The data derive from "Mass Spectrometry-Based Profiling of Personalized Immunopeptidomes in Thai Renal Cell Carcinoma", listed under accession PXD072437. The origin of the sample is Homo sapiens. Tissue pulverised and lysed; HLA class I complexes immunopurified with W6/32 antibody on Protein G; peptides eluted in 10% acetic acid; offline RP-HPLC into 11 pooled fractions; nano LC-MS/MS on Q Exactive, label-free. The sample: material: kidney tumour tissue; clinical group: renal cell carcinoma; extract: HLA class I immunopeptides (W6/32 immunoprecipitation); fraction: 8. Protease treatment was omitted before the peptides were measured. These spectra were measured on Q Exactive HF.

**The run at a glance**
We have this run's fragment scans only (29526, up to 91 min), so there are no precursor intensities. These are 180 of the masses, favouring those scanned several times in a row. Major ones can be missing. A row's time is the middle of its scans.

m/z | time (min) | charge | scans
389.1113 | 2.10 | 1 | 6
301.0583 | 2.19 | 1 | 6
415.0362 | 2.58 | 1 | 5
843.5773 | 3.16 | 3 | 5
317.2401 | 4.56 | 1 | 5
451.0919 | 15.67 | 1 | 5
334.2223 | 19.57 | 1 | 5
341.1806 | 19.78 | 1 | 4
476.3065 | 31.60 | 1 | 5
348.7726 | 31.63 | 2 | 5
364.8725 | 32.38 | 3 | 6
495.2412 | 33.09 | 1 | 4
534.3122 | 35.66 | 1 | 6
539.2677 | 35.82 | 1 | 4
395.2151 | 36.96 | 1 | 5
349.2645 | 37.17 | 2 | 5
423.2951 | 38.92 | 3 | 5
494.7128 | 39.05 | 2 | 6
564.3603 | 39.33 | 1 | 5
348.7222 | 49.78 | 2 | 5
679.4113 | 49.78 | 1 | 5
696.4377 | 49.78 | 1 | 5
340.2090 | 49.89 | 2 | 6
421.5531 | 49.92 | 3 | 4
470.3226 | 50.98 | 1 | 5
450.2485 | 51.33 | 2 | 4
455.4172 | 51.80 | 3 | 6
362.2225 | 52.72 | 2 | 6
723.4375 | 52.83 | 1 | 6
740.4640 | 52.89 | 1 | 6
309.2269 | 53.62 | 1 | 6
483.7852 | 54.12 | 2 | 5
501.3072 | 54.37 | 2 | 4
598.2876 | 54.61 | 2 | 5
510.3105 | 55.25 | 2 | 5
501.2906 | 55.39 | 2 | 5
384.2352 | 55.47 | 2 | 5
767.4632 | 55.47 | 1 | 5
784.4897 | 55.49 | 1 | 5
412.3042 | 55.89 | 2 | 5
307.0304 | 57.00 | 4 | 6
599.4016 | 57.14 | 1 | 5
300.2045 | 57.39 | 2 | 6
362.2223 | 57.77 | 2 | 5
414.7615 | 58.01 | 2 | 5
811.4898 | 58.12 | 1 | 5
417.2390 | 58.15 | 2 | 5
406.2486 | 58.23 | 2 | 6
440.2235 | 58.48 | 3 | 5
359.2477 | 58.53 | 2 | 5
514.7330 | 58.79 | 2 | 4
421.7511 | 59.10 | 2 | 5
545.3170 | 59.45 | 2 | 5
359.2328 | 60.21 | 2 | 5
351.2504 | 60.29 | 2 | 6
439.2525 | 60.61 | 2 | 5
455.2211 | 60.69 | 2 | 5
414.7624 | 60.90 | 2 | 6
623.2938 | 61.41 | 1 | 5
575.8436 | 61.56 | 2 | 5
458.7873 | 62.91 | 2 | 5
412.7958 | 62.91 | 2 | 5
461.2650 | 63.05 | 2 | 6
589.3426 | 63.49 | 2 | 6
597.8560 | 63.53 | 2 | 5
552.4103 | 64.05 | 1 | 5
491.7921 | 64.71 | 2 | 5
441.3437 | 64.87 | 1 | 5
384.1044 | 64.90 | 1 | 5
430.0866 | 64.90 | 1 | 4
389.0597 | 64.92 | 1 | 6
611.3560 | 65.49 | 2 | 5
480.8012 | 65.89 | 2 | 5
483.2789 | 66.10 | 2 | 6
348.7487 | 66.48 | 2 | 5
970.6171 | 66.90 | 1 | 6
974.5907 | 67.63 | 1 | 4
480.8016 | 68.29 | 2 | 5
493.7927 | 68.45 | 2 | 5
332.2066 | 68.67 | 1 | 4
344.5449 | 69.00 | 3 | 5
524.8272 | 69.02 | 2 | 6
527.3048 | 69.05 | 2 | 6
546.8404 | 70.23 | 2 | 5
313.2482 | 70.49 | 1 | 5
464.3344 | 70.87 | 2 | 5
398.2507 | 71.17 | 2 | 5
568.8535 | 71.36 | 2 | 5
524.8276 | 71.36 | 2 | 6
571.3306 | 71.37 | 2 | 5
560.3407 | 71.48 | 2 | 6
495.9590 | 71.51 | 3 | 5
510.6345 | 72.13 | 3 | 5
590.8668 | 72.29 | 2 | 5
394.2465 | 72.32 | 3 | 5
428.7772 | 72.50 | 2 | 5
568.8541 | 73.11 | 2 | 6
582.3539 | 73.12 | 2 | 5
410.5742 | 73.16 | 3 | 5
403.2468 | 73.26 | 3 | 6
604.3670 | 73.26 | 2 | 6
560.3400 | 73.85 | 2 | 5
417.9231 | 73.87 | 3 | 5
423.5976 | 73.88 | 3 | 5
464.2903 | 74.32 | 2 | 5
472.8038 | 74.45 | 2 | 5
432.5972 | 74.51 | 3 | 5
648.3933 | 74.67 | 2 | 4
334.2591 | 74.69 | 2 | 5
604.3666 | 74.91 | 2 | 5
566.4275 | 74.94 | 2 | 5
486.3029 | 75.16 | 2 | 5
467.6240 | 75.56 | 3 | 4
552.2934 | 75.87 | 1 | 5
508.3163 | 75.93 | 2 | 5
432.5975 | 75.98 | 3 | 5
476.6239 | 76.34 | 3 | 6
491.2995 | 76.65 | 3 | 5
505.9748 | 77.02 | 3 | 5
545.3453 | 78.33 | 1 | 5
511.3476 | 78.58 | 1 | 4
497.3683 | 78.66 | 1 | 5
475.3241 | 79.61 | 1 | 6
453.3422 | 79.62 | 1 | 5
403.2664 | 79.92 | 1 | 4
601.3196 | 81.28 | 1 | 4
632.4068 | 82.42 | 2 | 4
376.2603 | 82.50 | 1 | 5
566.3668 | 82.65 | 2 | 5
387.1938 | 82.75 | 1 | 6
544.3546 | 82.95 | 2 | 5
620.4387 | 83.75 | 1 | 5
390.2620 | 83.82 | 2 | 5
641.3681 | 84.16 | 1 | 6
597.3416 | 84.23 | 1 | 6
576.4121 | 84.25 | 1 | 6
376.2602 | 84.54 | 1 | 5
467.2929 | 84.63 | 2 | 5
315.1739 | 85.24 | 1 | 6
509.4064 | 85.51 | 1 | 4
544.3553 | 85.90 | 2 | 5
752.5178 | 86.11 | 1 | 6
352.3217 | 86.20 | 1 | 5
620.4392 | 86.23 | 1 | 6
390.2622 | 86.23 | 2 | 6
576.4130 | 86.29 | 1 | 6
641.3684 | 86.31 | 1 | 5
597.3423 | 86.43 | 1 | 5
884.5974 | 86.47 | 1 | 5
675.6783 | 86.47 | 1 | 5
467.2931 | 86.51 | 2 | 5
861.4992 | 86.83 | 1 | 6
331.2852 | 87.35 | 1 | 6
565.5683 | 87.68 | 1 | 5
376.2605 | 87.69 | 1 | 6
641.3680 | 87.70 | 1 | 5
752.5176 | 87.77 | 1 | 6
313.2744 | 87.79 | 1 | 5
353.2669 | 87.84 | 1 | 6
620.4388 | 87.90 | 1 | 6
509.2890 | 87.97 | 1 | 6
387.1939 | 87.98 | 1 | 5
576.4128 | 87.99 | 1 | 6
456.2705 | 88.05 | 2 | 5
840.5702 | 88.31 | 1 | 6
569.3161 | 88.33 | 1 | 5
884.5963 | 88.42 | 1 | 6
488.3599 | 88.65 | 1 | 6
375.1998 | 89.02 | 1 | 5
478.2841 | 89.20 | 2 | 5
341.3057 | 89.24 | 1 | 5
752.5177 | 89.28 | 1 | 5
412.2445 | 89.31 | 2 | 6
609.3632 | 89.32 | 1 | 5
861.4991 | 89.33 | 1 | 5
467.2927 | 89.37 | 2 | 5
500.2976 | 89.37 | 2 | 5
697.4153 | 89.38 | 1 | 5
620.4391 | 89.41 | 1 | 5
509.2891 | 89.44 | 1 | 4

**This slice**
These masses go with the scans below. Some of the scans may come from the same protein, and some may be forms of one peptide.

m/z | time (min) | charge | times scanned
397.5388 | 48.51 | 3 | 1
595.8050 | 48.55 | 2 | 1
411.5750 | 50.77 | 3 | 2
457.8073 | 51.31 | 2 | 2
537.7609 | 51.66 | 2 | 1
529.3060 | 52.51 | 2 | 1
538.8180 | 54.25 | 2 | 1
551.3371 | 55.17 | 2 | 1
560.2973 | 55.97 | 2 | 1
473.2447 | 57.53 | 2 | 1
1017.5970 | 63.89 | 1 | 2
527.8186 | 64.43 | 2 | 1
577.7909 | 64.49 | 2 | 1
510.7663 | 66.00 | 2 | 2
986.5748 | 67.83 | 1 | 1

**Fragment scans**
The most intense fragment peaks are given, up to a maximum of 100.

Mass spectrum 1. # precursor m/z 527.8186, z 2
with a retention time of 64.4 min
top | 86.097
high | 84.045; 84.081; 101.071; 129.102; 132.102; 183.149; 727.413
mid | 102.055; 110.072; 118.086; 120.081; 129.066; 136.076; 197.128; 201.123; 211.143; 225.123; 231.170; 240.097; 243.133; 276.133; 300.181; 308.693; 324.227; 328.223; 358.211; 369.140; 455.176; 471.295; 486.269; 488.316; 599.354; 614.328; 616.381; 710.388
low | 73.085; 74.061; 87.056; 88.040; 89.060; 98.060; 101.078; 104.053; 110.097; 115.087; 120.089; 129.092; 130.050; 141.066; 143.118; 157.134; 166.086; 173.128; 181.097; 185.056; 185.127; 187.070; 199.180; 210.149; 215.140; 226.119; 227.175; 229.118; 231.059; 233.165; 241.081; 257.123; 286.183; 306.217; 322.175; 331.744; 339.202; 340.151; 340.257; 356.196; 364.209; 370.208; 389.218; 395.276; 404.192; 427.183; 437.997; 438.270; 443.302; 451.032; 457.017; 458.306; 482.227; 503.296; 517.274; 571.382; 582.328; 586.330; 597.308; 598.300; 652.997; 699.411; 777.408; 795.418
Peak assignments: [(118.086, "y1"), (231.170, "y2"), (328.223, "y3"), (211.143, "b2"), (324.227, "b3"), (471.295, "b4"), (599.354, "b5"), (727.413, "b6"), (438.270, "y4-H2O"), (306.217, "b3-H2O"), (582.328, "b5-NH3"), (710.388, "b6-NH3"), (183.149, "a2"), (443.302, "a4"), (339.202, "internal-QPL"), (358.211, "internal-PLF"), (389.218, "internal-LFQ"), (404.192, "internal-FQQ"), (486.269, "internal-PLFQ"), (517.274, "internal-LFQQ"), (614.328, "internal-PLFQQ"), (84.045, "immonium Q-NH3"), (86.097, "immonium L/I"), (101.071, "immonium Q"), (120.081, "immonium F")]
Proposed sequence: IPLFQQPLV (prob. 0.55); alternatively PLFLQQPVI (prob. 0.35)
The evidence is split between these peptides.

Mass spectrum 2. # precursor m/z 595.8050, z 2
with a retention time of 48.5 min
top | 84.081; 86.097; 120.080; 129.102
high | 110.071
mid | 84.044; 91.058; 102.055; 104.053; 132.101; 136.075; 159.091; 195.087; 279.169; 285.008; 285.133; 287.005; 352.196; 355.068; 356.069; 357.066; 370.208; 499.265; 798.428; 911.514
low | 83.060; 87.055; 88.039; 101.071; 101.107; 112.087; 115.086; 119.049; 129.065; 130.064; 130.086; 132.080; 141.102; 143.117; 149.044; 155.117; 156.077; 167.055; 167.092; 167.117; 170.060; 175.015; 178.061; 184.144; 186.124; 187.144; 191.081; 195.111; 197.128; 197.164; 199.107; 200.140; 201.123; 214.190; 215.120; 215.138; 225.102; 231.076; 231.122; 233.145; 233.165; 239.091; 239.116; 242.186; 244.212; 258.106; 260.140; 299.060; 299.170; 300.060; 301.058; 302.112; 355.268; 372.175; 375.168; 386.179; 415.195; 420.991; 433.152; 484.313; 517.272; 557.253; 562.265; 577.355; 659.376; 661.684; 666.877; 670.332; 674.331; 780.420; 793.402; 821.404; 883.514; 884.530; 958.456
Peak assignments: [(132.101, "y1"), (233.145, "y2"), (370.208, "y3"), (517.272, "y4"), (260.140, "b2"), (375.168, "b3"), (674.331, "b5"), (821.404, "b6"), (958.456, "b7"), (215.138, "y2-H2O"), (352.196, "y3-H2O"), (499.265, "y4-H2O"), (798.428, "y6-H2O"), (101.107, "a1"), (793.402, "a6"), (386.179, "internal-FHT"), (415.195, "internal-DWI"), (433.152, "internal-MDW"), (562.265, "internal-DWIF"), (84.081, "immonium K-NH3"), (86.097, "immonium L/I"), (88.039, "immonium D"), (104.053, "immonium M"), (110.071, "immonium H"), (120.080, "immonium F"), (159.091, "immonium W")]
Proposed sequence: KMDWIFHTI (prob. 0.99)
From: Phosphatidylinositol 4,5-bisphosphate 3-kinase catalytic subunit alpha isoform (PIK3CA, P42336)

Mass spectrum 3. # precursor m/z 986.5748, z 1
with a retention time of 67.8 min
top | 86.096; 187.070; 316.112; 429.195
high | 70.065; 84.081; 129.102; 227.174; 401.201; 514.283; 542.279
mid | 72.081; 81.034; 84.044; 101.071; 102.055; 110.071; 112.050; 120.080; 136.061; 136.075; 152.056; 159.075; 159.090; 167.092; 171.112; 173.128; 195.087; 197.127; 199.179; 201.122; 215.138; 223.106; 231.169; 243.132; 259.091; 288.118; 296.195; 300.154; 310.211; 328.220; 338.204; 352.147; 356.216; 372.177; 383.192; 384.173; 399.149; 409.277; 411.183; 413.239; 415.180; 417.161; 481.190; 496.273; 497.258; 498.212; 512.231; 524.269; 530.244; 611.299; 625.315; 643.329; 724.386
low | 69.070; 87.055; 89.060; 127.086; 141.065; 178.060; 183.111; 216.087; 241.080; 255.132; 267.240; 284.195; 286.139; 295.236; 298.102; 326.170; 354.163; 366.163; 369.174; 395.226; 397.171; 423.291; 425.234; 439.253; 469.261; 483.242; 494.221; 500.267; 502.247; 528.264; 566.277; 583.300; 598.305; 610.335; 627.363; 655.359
Peak assignments: [(231.169, "y2"), (187.070, "b2"), (316.112, "b3"), (429.195, "b4"), (542.279, "b5"), (655.359, "b6"), (411.183, "b4-H2O"), (524.269, "b5-H2O"), (159.075, "a2"), (288.118, "a3"), (401.201, "a4"), (514.283, "a5"), (627.363, "a6"), (310.211, "internal-LIT-H2O"), (328.220, "internal-LIT"), (338.204, "internal-EIL-H2O"), (354.163, "internal-EEI-H2O"), (356.216, "internal-EIL"), (372.177, "internal-EEI"), (72.081, "immonium V"), (84.044, "immonium E-H2O"), (86.096, "immonium L/I"), (102.055, "immonium E")]
Proposed sequence: GEEILITVL (prob. 0.98)
From: Eukaryotic translation initiation factor 5A-1 (EIF5A, P63241) (or a close relative)

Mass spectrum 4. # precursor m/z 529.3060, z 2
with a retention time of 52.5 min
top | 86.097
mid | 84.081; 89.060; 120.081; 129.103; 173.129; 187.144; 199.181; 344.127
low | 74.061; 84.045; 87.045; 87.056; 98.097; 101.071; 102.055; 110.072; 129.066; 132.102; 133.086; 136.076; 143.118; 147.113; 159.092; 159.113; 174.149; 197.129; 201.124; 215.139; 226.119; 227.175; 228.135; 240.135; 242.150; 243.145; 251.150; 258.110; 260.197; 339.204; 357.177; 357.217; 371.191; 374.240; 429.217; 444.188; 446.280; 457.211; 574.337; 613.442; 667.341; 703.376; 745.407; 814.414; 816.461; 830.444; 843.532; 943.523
Peak assignments: [(147.113, "y1"), (260.197, "y2"), (446.280, "y3"), (574.337, "y4"), (703.376, "y5"), (816.461, "y6"), (129.066, "b2"), (242.150, "b3"), (129.103, "y1-H2O"), (101.071, "a2"), (199.181, "internal-LL-CO"), (227.175, "internal-LL"), (258.110, "internal-EQ"), (371.191, "internal-LEQ"), (444.188, "internal-EQW"), (84.045, "immonium E-H2O"), (84.081, "immonium K-NH3"), (86.097, "immonium L/I"), (102.055, "immonium E"), (159.092, "immonium W")]
Proposed sequence: AGLLEQWLK (prob. 0.99)
From: Abasic site processing protein HMCES (HMCES, Q96FZ2)

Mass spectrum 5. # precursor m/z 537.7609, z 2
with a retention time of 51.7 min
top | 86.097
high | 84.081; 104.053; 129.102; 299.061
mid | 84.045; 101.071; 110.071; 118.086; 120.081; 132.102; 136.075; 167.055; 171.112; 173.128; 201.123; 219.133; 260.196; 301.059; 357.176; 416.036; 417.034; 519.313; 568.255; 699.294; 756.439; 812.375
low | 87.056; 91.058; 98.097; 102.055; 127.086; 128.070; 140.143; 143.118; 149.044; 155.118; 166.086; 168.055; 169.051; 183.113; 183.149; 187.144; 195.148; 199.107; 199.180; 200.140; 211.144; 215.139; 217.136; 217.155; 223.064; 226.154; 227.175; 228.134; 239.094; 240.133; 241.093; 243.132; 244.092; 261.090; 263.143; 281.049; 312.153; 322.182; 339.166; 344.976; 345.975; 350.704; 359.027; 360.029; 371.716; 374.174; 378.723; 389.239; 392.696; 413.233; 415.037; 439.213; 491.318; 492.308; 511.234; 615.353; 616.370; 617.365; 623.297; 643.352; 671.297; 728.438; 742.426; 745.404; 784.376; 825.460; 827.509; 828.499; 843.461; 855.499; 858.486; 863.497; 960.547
Peak assignments: [(132.102, "y1"), (263.143, "y2"), (261.090, "b2"), (374.174, "b3"), (511.234, "b4"), (568.255, "b5"), (699.294, "b6"), (812.375, "b7"), (671.297, "a6"), (439.213, "internal-LHGM"), (84.045, "immonium E-H2O"), (86.097, "immonium L/I"), (102.055, "immonium E"), (104.053, "immonium M"), (110.071, "immonium H")]
Proposed sequence: MELHGMIML (prob. 0.99)
From: Coatomer subunit delta (ARCN1, P48444)

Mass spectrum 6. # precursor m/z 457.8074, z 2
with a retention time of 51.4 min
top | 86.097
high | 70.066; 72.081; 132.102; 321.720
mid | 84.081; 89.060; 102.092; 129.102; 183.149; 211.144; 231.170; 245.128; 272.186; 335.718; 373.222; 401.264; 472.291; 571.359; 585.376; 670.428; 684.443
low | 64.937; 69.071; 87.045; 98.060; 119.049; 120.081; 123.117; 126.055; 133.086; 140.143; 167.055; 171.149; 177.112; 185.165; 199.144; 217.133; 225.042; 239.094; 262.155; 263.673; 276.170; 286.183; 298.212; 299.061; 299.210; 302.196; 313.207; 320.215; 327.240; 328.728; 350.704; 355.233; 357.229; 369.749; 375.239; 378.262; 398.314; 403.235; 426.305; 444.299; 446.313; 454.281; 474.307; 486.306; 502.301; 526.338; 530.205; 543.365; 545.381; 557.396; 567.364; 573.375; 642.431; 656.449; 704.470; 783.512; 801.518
Peak assignments: [(132.102, "y1"), (231.170, "y2"), (557.396, "y5"), (704.470, "y6"), (801.518, "y7"), (401.264, "y7 2+"), (211.144, "b2"), (486.306, "b4"), (585.376, "b5"), (684.443, "b6"), (783.512, "b7"), (567.364, "b5-H2O"), (183.149, "a2"), (656.449, "a6"), (171.149, "internal-VV-CO"), (199.144, "internal-VV"), (217.133, "internal-PF-CO"), (245.128, "internal-PF"), (276.170, "internal-FK"), (298.212, "internal-VVV"), (327.240, "internal-KVV"), (373.222, "internal-PFK"), (375.239, "internal-FKV"), (426.305, "internal-KVVV"), (472.291, "internal-PFKV"), (474.307, "internal-FKVV"), (571.359, "internal-PFKVV"), (670.428, "internal-PFKVVV"), (70.066, "immonium P"), (72.081, "immonium V"), (84.081, "immonium K-NH3"), (86.097, "immonium L/I"), (120.081, "immonium F")]
Proposed sequence: LPFKVVVI (prob. 0.99)
From: Platelet-derived growth factor receptor beta (PDGFRB, P09619)

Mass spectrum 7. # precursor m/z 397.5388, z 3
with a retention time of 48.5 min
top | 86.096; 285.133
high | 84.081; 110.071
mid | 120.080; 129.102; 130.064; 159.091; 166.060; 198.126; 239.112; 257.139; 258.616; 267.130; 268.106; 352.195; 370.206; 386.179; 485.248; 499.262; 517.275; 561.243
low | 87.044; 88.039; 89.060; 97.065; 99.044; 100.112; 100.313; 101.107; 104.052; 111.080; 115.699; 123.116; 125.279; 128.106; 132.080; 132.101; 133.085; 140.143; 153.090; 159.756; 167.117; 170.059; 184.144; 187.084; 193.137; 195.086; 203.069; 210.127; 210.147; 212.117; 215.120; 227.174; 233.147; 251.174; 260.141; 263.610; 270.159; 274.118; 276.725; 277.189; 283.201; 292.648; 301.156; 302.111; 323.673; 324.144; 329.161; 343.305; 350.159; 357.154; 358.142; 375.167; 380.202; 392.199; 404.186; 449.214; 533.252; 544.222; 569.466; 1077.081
Same neutral mass as scan 2, in a different charge state and at about the same time. Recurring here: scan 2's b2, b3, y1, y2, y3 and y4.
Peak assignments: [(132.101, "y1"), (233.147, "y2"), (370.206, "y3"), (517.275, "y4"), (260.141, "b2"), (375.167, "b3"), (561.243, "b4"), (352.195, "y3-H2O"), (499.262, "y4-H2O"), (357.154, "b3-H2O"), (358.142, "b3-NH3"), (544.222, "b4-NH3"), (101.107, "a1"), (533.252, "a4"), (386.179, "internal-FHT"), (84.081, "immonium K-NH3"), (86.096, "immonium L/I"), (88.039, "immonium D"), (104.052, "immonium M"), (110.071, "immonium H"), (120.080, "immonium F"), (159.091, "immonium W")]
Proposed sequence: KMDWIFHTI (prob. 0.99)
From: Phosphatidylinositol 4,5-bisphosphate 3-kinase catalytic subunit alpha isoform (PIK3CA, P42336)

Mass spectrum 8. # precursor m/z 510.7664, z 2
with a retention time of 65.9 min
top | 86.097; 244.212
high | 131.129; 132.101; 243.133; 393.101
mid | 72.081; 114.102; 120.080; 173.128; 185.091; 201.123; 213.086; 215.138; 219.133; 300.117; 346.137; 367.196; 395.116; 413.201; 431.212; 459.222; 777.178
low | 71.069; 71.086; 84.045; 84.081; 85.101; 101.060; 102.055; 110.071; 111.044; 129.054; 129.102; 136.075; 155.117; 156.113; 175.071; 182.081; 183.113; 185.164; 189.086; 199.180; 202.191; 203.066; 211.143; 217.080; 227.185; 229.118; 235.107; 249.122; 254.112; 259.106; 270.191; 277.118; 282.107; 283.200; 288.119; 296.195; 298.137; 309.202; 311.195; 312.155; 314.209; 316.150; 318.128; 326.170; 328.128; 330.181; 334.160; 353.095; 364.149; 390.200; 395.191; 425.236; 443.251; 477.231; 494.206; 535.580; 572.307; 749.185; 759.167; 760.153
Peak assignments: [(132.101, "y1"), (219.133, "y2"), (334.160, "y3"), (431.212, "y4"), (243.133, "b2"), (390.200, "b3"), (477.231, "b4"), (201.123, "y2-H2O"), (316.150, "y3-H2O"), (413.201, "y4-H2O"), (459.222, "b4-H2O"), (572.307, "b5-H2O"), (215.138, "a2"), (175.071, "internal-DS-CO"), (185.091, "internal-PD-CO"), (203.066, "internal-DS"), (211.143, "internal-IP"), (213.086, "internal-PD"), (235.107, "internal-FS"), (249.122, "internal-EF-CO"), (259.106, "internal-EF-H2O"), (277.118, "internal-EF"), (282.107, "internal-PDS-H2O"), (300.117, "internal-PDS"), (326.170, "internal-IPD"), (346.137, "internal-EFS-H2O"), (364.149, "internal-EFS"), (84.045, "immonium E-H2O"), (86.097, "immonium L/I"), (102.055, "immonium E"), (120.080, "immonium F")]
Proposed sequence: IEFSIPDSL (prob. 0.99)
From: Adenylate kinase 2, mitochondrial (AK2, P54819)

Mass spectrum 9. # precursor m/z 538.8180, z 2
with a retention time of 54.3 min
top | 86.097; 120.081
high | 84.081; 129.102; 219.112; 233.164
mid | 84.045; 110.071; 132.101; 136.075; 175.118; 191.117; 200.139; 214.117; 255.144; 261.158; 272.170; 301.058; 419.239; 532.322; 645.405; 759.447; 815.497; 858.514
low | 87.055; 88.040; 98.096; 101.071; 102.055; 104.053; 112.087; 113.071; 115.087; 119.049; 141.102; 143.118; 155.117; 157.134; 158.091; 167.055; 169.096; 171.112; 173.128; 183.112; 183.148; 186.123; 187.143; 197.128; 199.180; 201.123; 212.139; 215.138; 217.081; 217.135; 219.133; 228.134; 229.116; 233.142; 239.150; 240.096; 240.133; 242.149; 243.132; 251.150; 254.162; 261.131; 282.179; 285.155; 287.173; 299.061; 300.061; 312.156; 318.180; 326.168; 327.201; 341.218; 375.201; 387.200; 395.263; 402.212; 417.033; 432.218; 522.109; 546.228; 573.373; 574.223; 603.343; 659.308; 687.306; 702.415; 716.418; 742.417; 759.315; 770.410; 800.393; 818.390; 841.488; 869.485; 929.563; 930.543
Peak assignments: [(175.118, "y1"), (272.170, "y2"), (419.239, "y3"), (532.322, "y4"), (645.405, "y5"), (759.447, "y6"), (858.514, "y7"), (219.112, "b2"), (318.180, "b3"), (432.218, "b4"), (158.091, "y1-NH3"), (254.162, "y2-H2O"), (255.144, "y2-NH3"), (402.212, "y3-NH3"), (742.417, "y6-NH3"), (841.488, "y7-NH3"), (191.117, "a2"), (143.118, "internal-AV-CO"), (171.112, "internal-AV"), (186.123, "internal-VN-CO"), (200.139, "internal-NL-CO"), (214.117, "internal-VN"), (228.134, "internal-NL"), (233.164, "internal-IF-CO"), (261.158, "internal-IF"), (285.155, "internal-AVN"), (327.201, "internal-VNL"), (341.218, "internal-NLI"), (86.097, "immonium L/I"), (87.055, "immonium N"), (112.087, "immonium R-NH3"), (120.081, "immonium F")]
Proposed sequence: FAVNLIFPR (prob. 0.99)
From: Transmembrane glycoprotein NMB (GPNMB, Q14956)

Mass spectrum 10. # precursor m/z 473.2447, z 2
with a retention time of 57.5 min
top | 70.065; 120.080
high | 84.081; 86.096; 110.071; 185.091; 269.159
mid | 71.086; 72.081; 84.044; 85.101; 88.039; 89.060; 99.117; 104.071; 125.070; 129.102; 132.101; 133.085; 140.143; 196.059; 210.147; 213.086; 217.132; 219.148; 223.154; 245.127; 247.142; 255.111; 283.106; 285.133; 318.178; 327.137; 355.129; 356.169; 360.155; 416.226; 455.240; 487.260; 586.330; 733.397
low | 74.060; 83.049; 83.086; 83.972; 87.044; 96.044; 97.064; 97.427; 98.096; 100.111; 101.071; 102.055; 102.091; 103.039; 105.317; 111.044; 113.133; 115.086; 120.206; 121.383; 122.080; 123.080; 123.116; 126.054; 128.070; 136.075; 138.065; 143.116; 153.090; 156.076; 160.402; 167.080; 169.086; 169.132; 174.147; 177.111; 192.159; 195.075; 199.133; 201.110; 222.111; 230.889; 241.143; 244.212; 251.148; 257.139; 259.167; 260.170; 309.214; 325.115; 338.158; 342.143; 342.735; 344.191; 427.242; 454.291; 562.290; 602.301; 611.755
Peak assignments: [(132.101, "y1"), (269.159, "y2"), (416.226, "y3"), (487.260, "y4"), (586.330, "y5"), (733.397, "y6"), (213.086, "b2"), (360.155, "b3"), (251.148, "y2-H2O"), (195.075, "b2-H2O"), (342.143, "b3-H2O"), (88.039, "a1"), (185.091, "a2"), (217.132, "internal-PF-CO"), (219.148, "internal-FV-CO"), (245.127, "internal-PF"), (247.142, "internal-FV"), (257.139, "internal-FH-CO"), (285.133, "internal-FH"), (318.178, "internal-FVA"), (356.169, "internal-AFH"), (455.240, "internal-VAFH"), (70.065, "immonium P"), (72.081, "immonium V"), (86.096, "immonium L/I"), (110.071, "immonium H"), (120.080, "immonium F")]
Proposed sequence: DPFVAFHI (prob. 0.99)
From: Acyl-CoA (8-3)-desaturase (FADS1, O60427)

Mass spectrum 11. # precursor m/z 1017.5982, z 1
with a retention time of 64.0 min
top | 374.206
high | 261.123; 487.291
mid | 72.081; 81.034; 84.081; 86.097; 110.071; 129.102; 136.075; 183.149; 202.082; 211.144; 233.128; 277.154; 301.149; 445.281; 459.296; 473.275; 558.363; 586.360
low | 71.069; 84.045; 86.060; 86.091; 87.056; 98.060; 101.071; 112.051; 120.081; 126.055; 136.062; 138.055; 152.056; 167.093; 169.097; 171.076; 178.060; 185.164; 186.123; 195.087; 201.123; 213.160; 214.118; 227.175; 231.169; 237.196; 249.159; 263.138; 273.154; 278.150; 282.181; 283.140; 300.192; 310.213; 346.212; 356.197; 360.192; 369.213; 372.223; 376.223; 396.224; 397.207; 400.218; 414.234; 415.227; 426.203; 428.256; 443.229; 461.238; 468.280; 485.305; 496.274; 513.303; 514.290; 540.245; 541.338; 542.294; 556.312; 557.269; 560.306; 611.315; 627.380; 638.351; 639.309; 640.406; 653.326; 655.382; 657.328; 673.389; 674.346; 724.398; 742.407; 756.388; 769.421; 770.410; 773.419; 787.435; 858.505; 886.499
Peak assignments: [(231.169, "y2"), (211.144, "b2"), (374.206, "b3"), (487.291, "b4"), (586.360, "b5"), (673.389, "b6"), (787.435, "b7"), (886.499, "b8"), (213.160, "y2-H2O"), (414.234, "y4-H2O"), (513.303, "y5-H2O"), (514.290, "y5-NH3"), (655.382, "b6-H2O"), (769.421, "b7-H2O"), (770.410, "b7-NH3"), (183.149, "a2"), (346.212, "a3"), (459.296, "a4"), (558.363, "a5"), (858.505, "a8"), (186.123, "internal-NV-CO"), (202.082, "internal-SN"), (214.118, "internal-NV"), (233.128, "internal-PY-CO"), (249.159, "internal-YL-CO"), (261.123, "internal-PY"), (277.154, "internal-YL"), (282.181, "internal-LVS-H2O"), (283.140, "internal-VSN-H2O"), (300.192, "internal-LVS"), (301.149, "internal-VSN"), (376.223, "internal-YLV"), (400.218, "internal-VSNV"), (473.275, "internal-PYLV"), (560.306, "internal-PYLVS"), (674.346, "internal-PYLVSN"), (72.081, "immonium V"), (86.097, "immonium L/I"), (87.056, "immonium N"), (136.075, "immonium Y")]
Proposed sequence: LPYLVSNVI (prob. 0.99)
From: 26S proteasome regulatory subunit 6A (PSMC3, P17980)

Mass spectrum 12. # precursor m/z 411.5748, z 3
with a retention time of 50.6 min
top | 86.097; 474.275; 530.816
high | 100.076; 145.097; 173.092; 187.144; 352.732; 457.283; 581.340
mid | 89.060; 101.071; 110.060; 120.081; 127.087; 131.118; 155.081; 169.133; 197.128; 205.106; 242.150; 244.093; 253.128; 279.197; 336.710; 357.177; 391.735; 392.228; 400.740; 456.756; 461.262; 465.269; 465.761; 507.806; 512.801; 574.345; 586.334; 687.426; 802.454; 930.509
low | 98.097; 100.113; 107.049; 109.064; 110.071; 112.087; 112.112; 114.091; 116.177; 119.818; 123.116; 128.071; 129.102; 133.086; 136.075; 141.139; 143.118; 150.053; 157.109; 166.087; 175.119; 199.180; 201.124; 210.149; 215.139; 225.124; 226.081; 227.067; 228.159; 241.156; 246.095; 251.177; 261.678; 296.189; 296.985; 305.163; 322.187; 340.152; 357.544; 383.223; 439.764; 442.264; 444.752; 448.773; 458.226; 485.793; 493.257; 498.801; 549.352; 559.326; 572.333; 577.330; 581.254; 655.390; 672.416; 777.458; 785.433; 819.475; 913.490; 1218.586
Peak assignments: [(166.087, "y1"), (322.187, "y2"), (296.189, "y4 2+"), (352.732, "y5 2+"), (819.475, "y6"), (474.275, "y7 2+"), (530.816, "y8 2+"), (581.340, "y9 2+"), (173.092, "b2"), (305.163, "y2-NH3"), (461.262, "y3-NH3"), (574.345, "y4-NH3"), (687.426, "y5-NH3"), (802.454, "y6-NH3"), (930.509, "y7-NH3"), (465.269, "y7-H2O 2+"), (465.761, "y7-NH3 2+"), (572.333, "y9-H2O 2+"), (155.081, "b2-H2O"), (145.097, "a2"), (187.144, "internal-TL-CO"), (197.128, "internal-TL-H2O"), (215.139, "internal-TL"), (242.150, "internal-LQ"), (244.093, "internal-QD"), (357.177, "internal-LQD"), (458.226, "internal-TLQD"), (86.097, "immonium L/I"), (101.071, "immonium Q"), (112.087, "immonium R-NH3"), (120.081, "immonium F")]
Proposed sequence: ATLQDIIRRF (prob. 0.99)
From: Glycogen phosphorylase, liver form (PYGL, P06737) (or a close relative)

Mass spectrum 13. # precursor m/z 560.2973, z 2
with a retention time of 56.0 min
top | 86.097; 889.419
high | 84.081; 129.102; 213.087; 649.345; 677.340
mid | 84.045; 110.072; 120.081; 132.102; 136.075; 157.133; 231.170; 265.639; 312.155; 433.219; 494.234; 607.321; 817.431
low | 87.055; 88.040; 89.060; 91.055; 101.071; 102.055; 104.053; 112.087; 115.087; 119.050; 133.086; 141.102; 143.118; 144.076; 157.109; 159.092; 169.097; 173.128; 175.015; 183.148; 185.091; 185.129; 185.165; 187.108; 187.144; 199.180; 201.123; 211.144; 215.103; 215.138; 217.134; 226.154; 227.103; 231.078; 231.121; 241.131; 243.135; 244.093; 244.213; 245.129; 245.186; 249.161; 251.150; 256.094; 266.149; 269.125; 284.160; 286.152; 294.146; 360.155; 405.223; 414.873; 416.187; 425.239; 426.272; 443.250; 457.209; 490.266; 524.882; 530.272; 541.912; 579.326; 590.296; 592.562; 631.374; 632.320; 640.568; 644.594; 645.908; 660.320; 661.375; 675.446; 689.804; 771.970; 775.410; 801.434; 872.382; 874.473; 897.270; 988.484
Peak assignments: [(132.102, "y1"), (231.170, "y2"), (443.250, "y4"), (286.152, "b2"), (433.219, "b3"), (530.272, "b4"), (265.639, "b4 2+"), (677.340, "b5"), (889.419, "b7"), (988.484, "b8"), (425.239, "y4-H2O"), (269.125, "b2-NH3"), (405.223, "a3"), (649.345, "a5"), (185.091, "internal-PD-CO"), (187.108, "internal-DV-CO"), (213.087, "internal-PD"), (215.103, "internal-DV"), (217.134, "internal-FP-CO"), (245.129, "internal-FP"), (312.155, "internal-PDV"), (360.155, "internal-FPD"), (457.209, "internal-PFPD"), (84.045, "immonium E-H2O"), (86.097, "immonium L/I"), (88.040, "immonium D"), (102.055, "immonium E"), (112.087, "immonium R-NH3"), (120.081, "immonium F")]
Proposed sequence: REFPFPDVL (prob. 0.99)
From: TBC1 domain family member 17 (TBC1D17, Q9HA65)

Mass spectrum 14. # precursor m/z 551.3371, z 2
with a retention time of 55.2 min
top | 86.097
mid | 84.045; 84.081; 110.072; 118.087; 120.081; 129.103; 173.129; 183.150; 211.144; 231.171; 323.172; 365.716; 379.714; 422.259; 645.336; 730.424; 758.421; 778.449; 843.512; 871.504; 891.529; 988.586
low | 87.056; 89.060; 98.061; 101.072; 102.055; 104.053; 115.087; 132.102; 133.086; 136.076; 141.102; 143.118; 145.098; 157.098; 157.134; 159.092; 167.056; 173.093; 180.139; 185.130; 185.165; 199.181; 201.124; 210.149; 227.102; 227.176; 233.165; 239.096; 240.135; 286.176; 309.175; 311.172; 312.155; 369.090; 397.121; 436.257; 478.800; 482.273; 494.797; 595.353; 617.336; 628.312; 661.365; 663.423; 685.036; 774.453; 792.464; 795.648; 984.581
Peak assignments: [(118.087, "y1"), (231.171, "y2"), (663.423, "y5"), (778.449, "y6"), (891.529, "y7"), (988.586, "y8"), (494.797, "y8 2+"), (211.144, "b2"), (595.353, "b5"), (758.421, "b6"), (379.714, "b6 2+"), (871.504, "b7"), (436.257, "b7 2+"), (984.581, "b8"), (183.150, "a2"), (730.424, "a6"), (843.512, "a7"), (199.181, "internal-IL-CO"), (227.176, "internal-IL"), (482.273, "internal-PLDR"), (645.336, "internal-PLDRY"), (86.097, "immonium L/I"), (136.076, "immonium Y")]
Proposed sequence: LPLDRYILV (prob. 0.99)
From: Bifunctional heparan sulfate N-deacetylase/N-sulfotransferase 1 (NDST1, P52848)

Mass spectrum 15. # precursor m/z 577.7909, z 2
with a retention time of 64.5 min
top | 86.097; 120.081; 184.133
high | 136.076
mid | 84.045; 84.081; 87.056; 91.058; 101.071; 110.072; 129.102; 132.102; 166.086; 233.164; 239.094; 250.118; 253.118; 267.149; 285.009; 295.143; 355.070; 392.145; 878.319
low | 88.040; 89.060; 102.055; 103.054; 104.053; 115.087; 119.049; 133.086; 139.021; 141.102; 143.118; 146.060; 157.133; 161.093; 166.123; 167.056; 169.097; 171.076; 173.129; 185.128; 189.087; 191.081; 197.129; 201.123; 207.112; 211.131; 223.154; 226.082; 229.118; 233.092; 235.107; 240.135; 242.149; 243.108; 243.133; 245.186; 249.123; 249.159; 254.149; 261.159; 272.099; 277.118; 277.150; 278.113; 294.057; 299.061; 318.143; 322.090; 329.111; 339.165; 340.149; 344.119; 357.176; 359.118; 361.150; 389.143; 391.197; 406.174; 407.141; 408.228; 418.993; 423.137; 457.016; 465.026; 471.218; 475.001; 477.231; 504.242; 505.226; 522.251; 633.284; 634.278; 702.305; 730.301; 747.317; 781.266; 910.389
Peak assignments: [(132.102, "y1"), (245.186, "y2"), (277.118, "b2"), (392.145, "b3"), (505.226, "b4"), (633.284, "b5"), (747.317, "b6"), (910.389, "b7"), (730.301, "b6-NH3"), (249.123, "a2"), (477.231, "a4"), (201.123, "internal-DL-CO"), (229.118, "internal-DL"), (242.149, "internal-LQ"), (243.108, "internal-QN"), (250.118, "internal-NY-CO"), (278.113, "internal-NY"), (357.176, "internal-DLQ"), (391.197, "internal-NYI"), (406.174, "internal-QNY"), (471.218, "internal-DLQN"), (84.045, "immonium E-H2O"), (86.097, "immonium L/I"), (87.056, "immonium N"), (88.040, "immonium D"), (101.071, "immonium Q"), (102.055, "immonium E"), (120.081, "immonium F"), (136.076, "immonium Y")]
Proposed sequence: FEDLQNYIL (prob. 0.98)
From: Thioredoxin-related transmembrane protein 4 (TMX4, Q9H1E5)

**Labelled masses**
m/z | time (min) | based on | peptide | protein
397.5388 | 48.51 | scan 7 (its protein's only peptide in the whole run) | KMDWIFHTI | PIK3CA (rests on one peptide)
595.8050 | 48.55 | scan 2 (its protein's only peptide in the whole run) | KMDWIFHTI | PIK3CA (rests on one peptide)
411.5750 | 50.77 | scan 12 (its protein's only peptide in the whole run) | ATLQDIIRRF | PYGL (or a close relative) (rests on one peptide)
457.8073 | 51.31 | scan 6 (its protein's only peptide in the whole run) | LPFKVVVI | PDGFRB (rests on one peptide)
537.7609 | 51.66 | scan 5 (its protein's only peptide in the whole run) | MELHGMIML | ARCN1 (rests on one peptide)
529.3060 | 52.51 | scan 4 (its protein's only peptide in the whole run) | AGLLEQWLK | HMCES (rests on one peptide)
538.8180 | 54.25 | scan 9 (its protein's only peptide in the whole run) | FAVNLIFPR | GPNMB (rests on one peptide)
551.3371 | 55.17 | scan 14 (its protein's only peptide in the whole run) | LPLDRYILV | NDST1 (rests on one peptide)
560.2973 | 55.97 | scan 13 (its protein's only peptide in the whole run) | REFPFPDVL | TBC1D17 (rests on one peptide)
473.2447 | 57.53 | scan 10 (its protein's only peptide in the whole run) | DPFVAFHI | FADS1 (rests on one peptide)
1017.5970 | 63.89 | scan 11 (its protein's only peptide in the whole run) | LPYLVSNVI | PSMC3 (rests on one peptide)
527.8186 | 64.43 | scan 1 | IPLFQQPLV (uncertain) | -
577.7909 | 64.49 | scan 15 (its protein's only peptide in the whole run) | FEDLQNYIL | TMX4 (rests on one peptide)
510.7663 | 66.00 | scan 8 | IEFSIPDSL | AK2
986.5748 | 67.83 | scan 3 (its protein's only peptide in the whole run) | GEEILITVL | EIF5A (or a close relative) (rests on one peptide)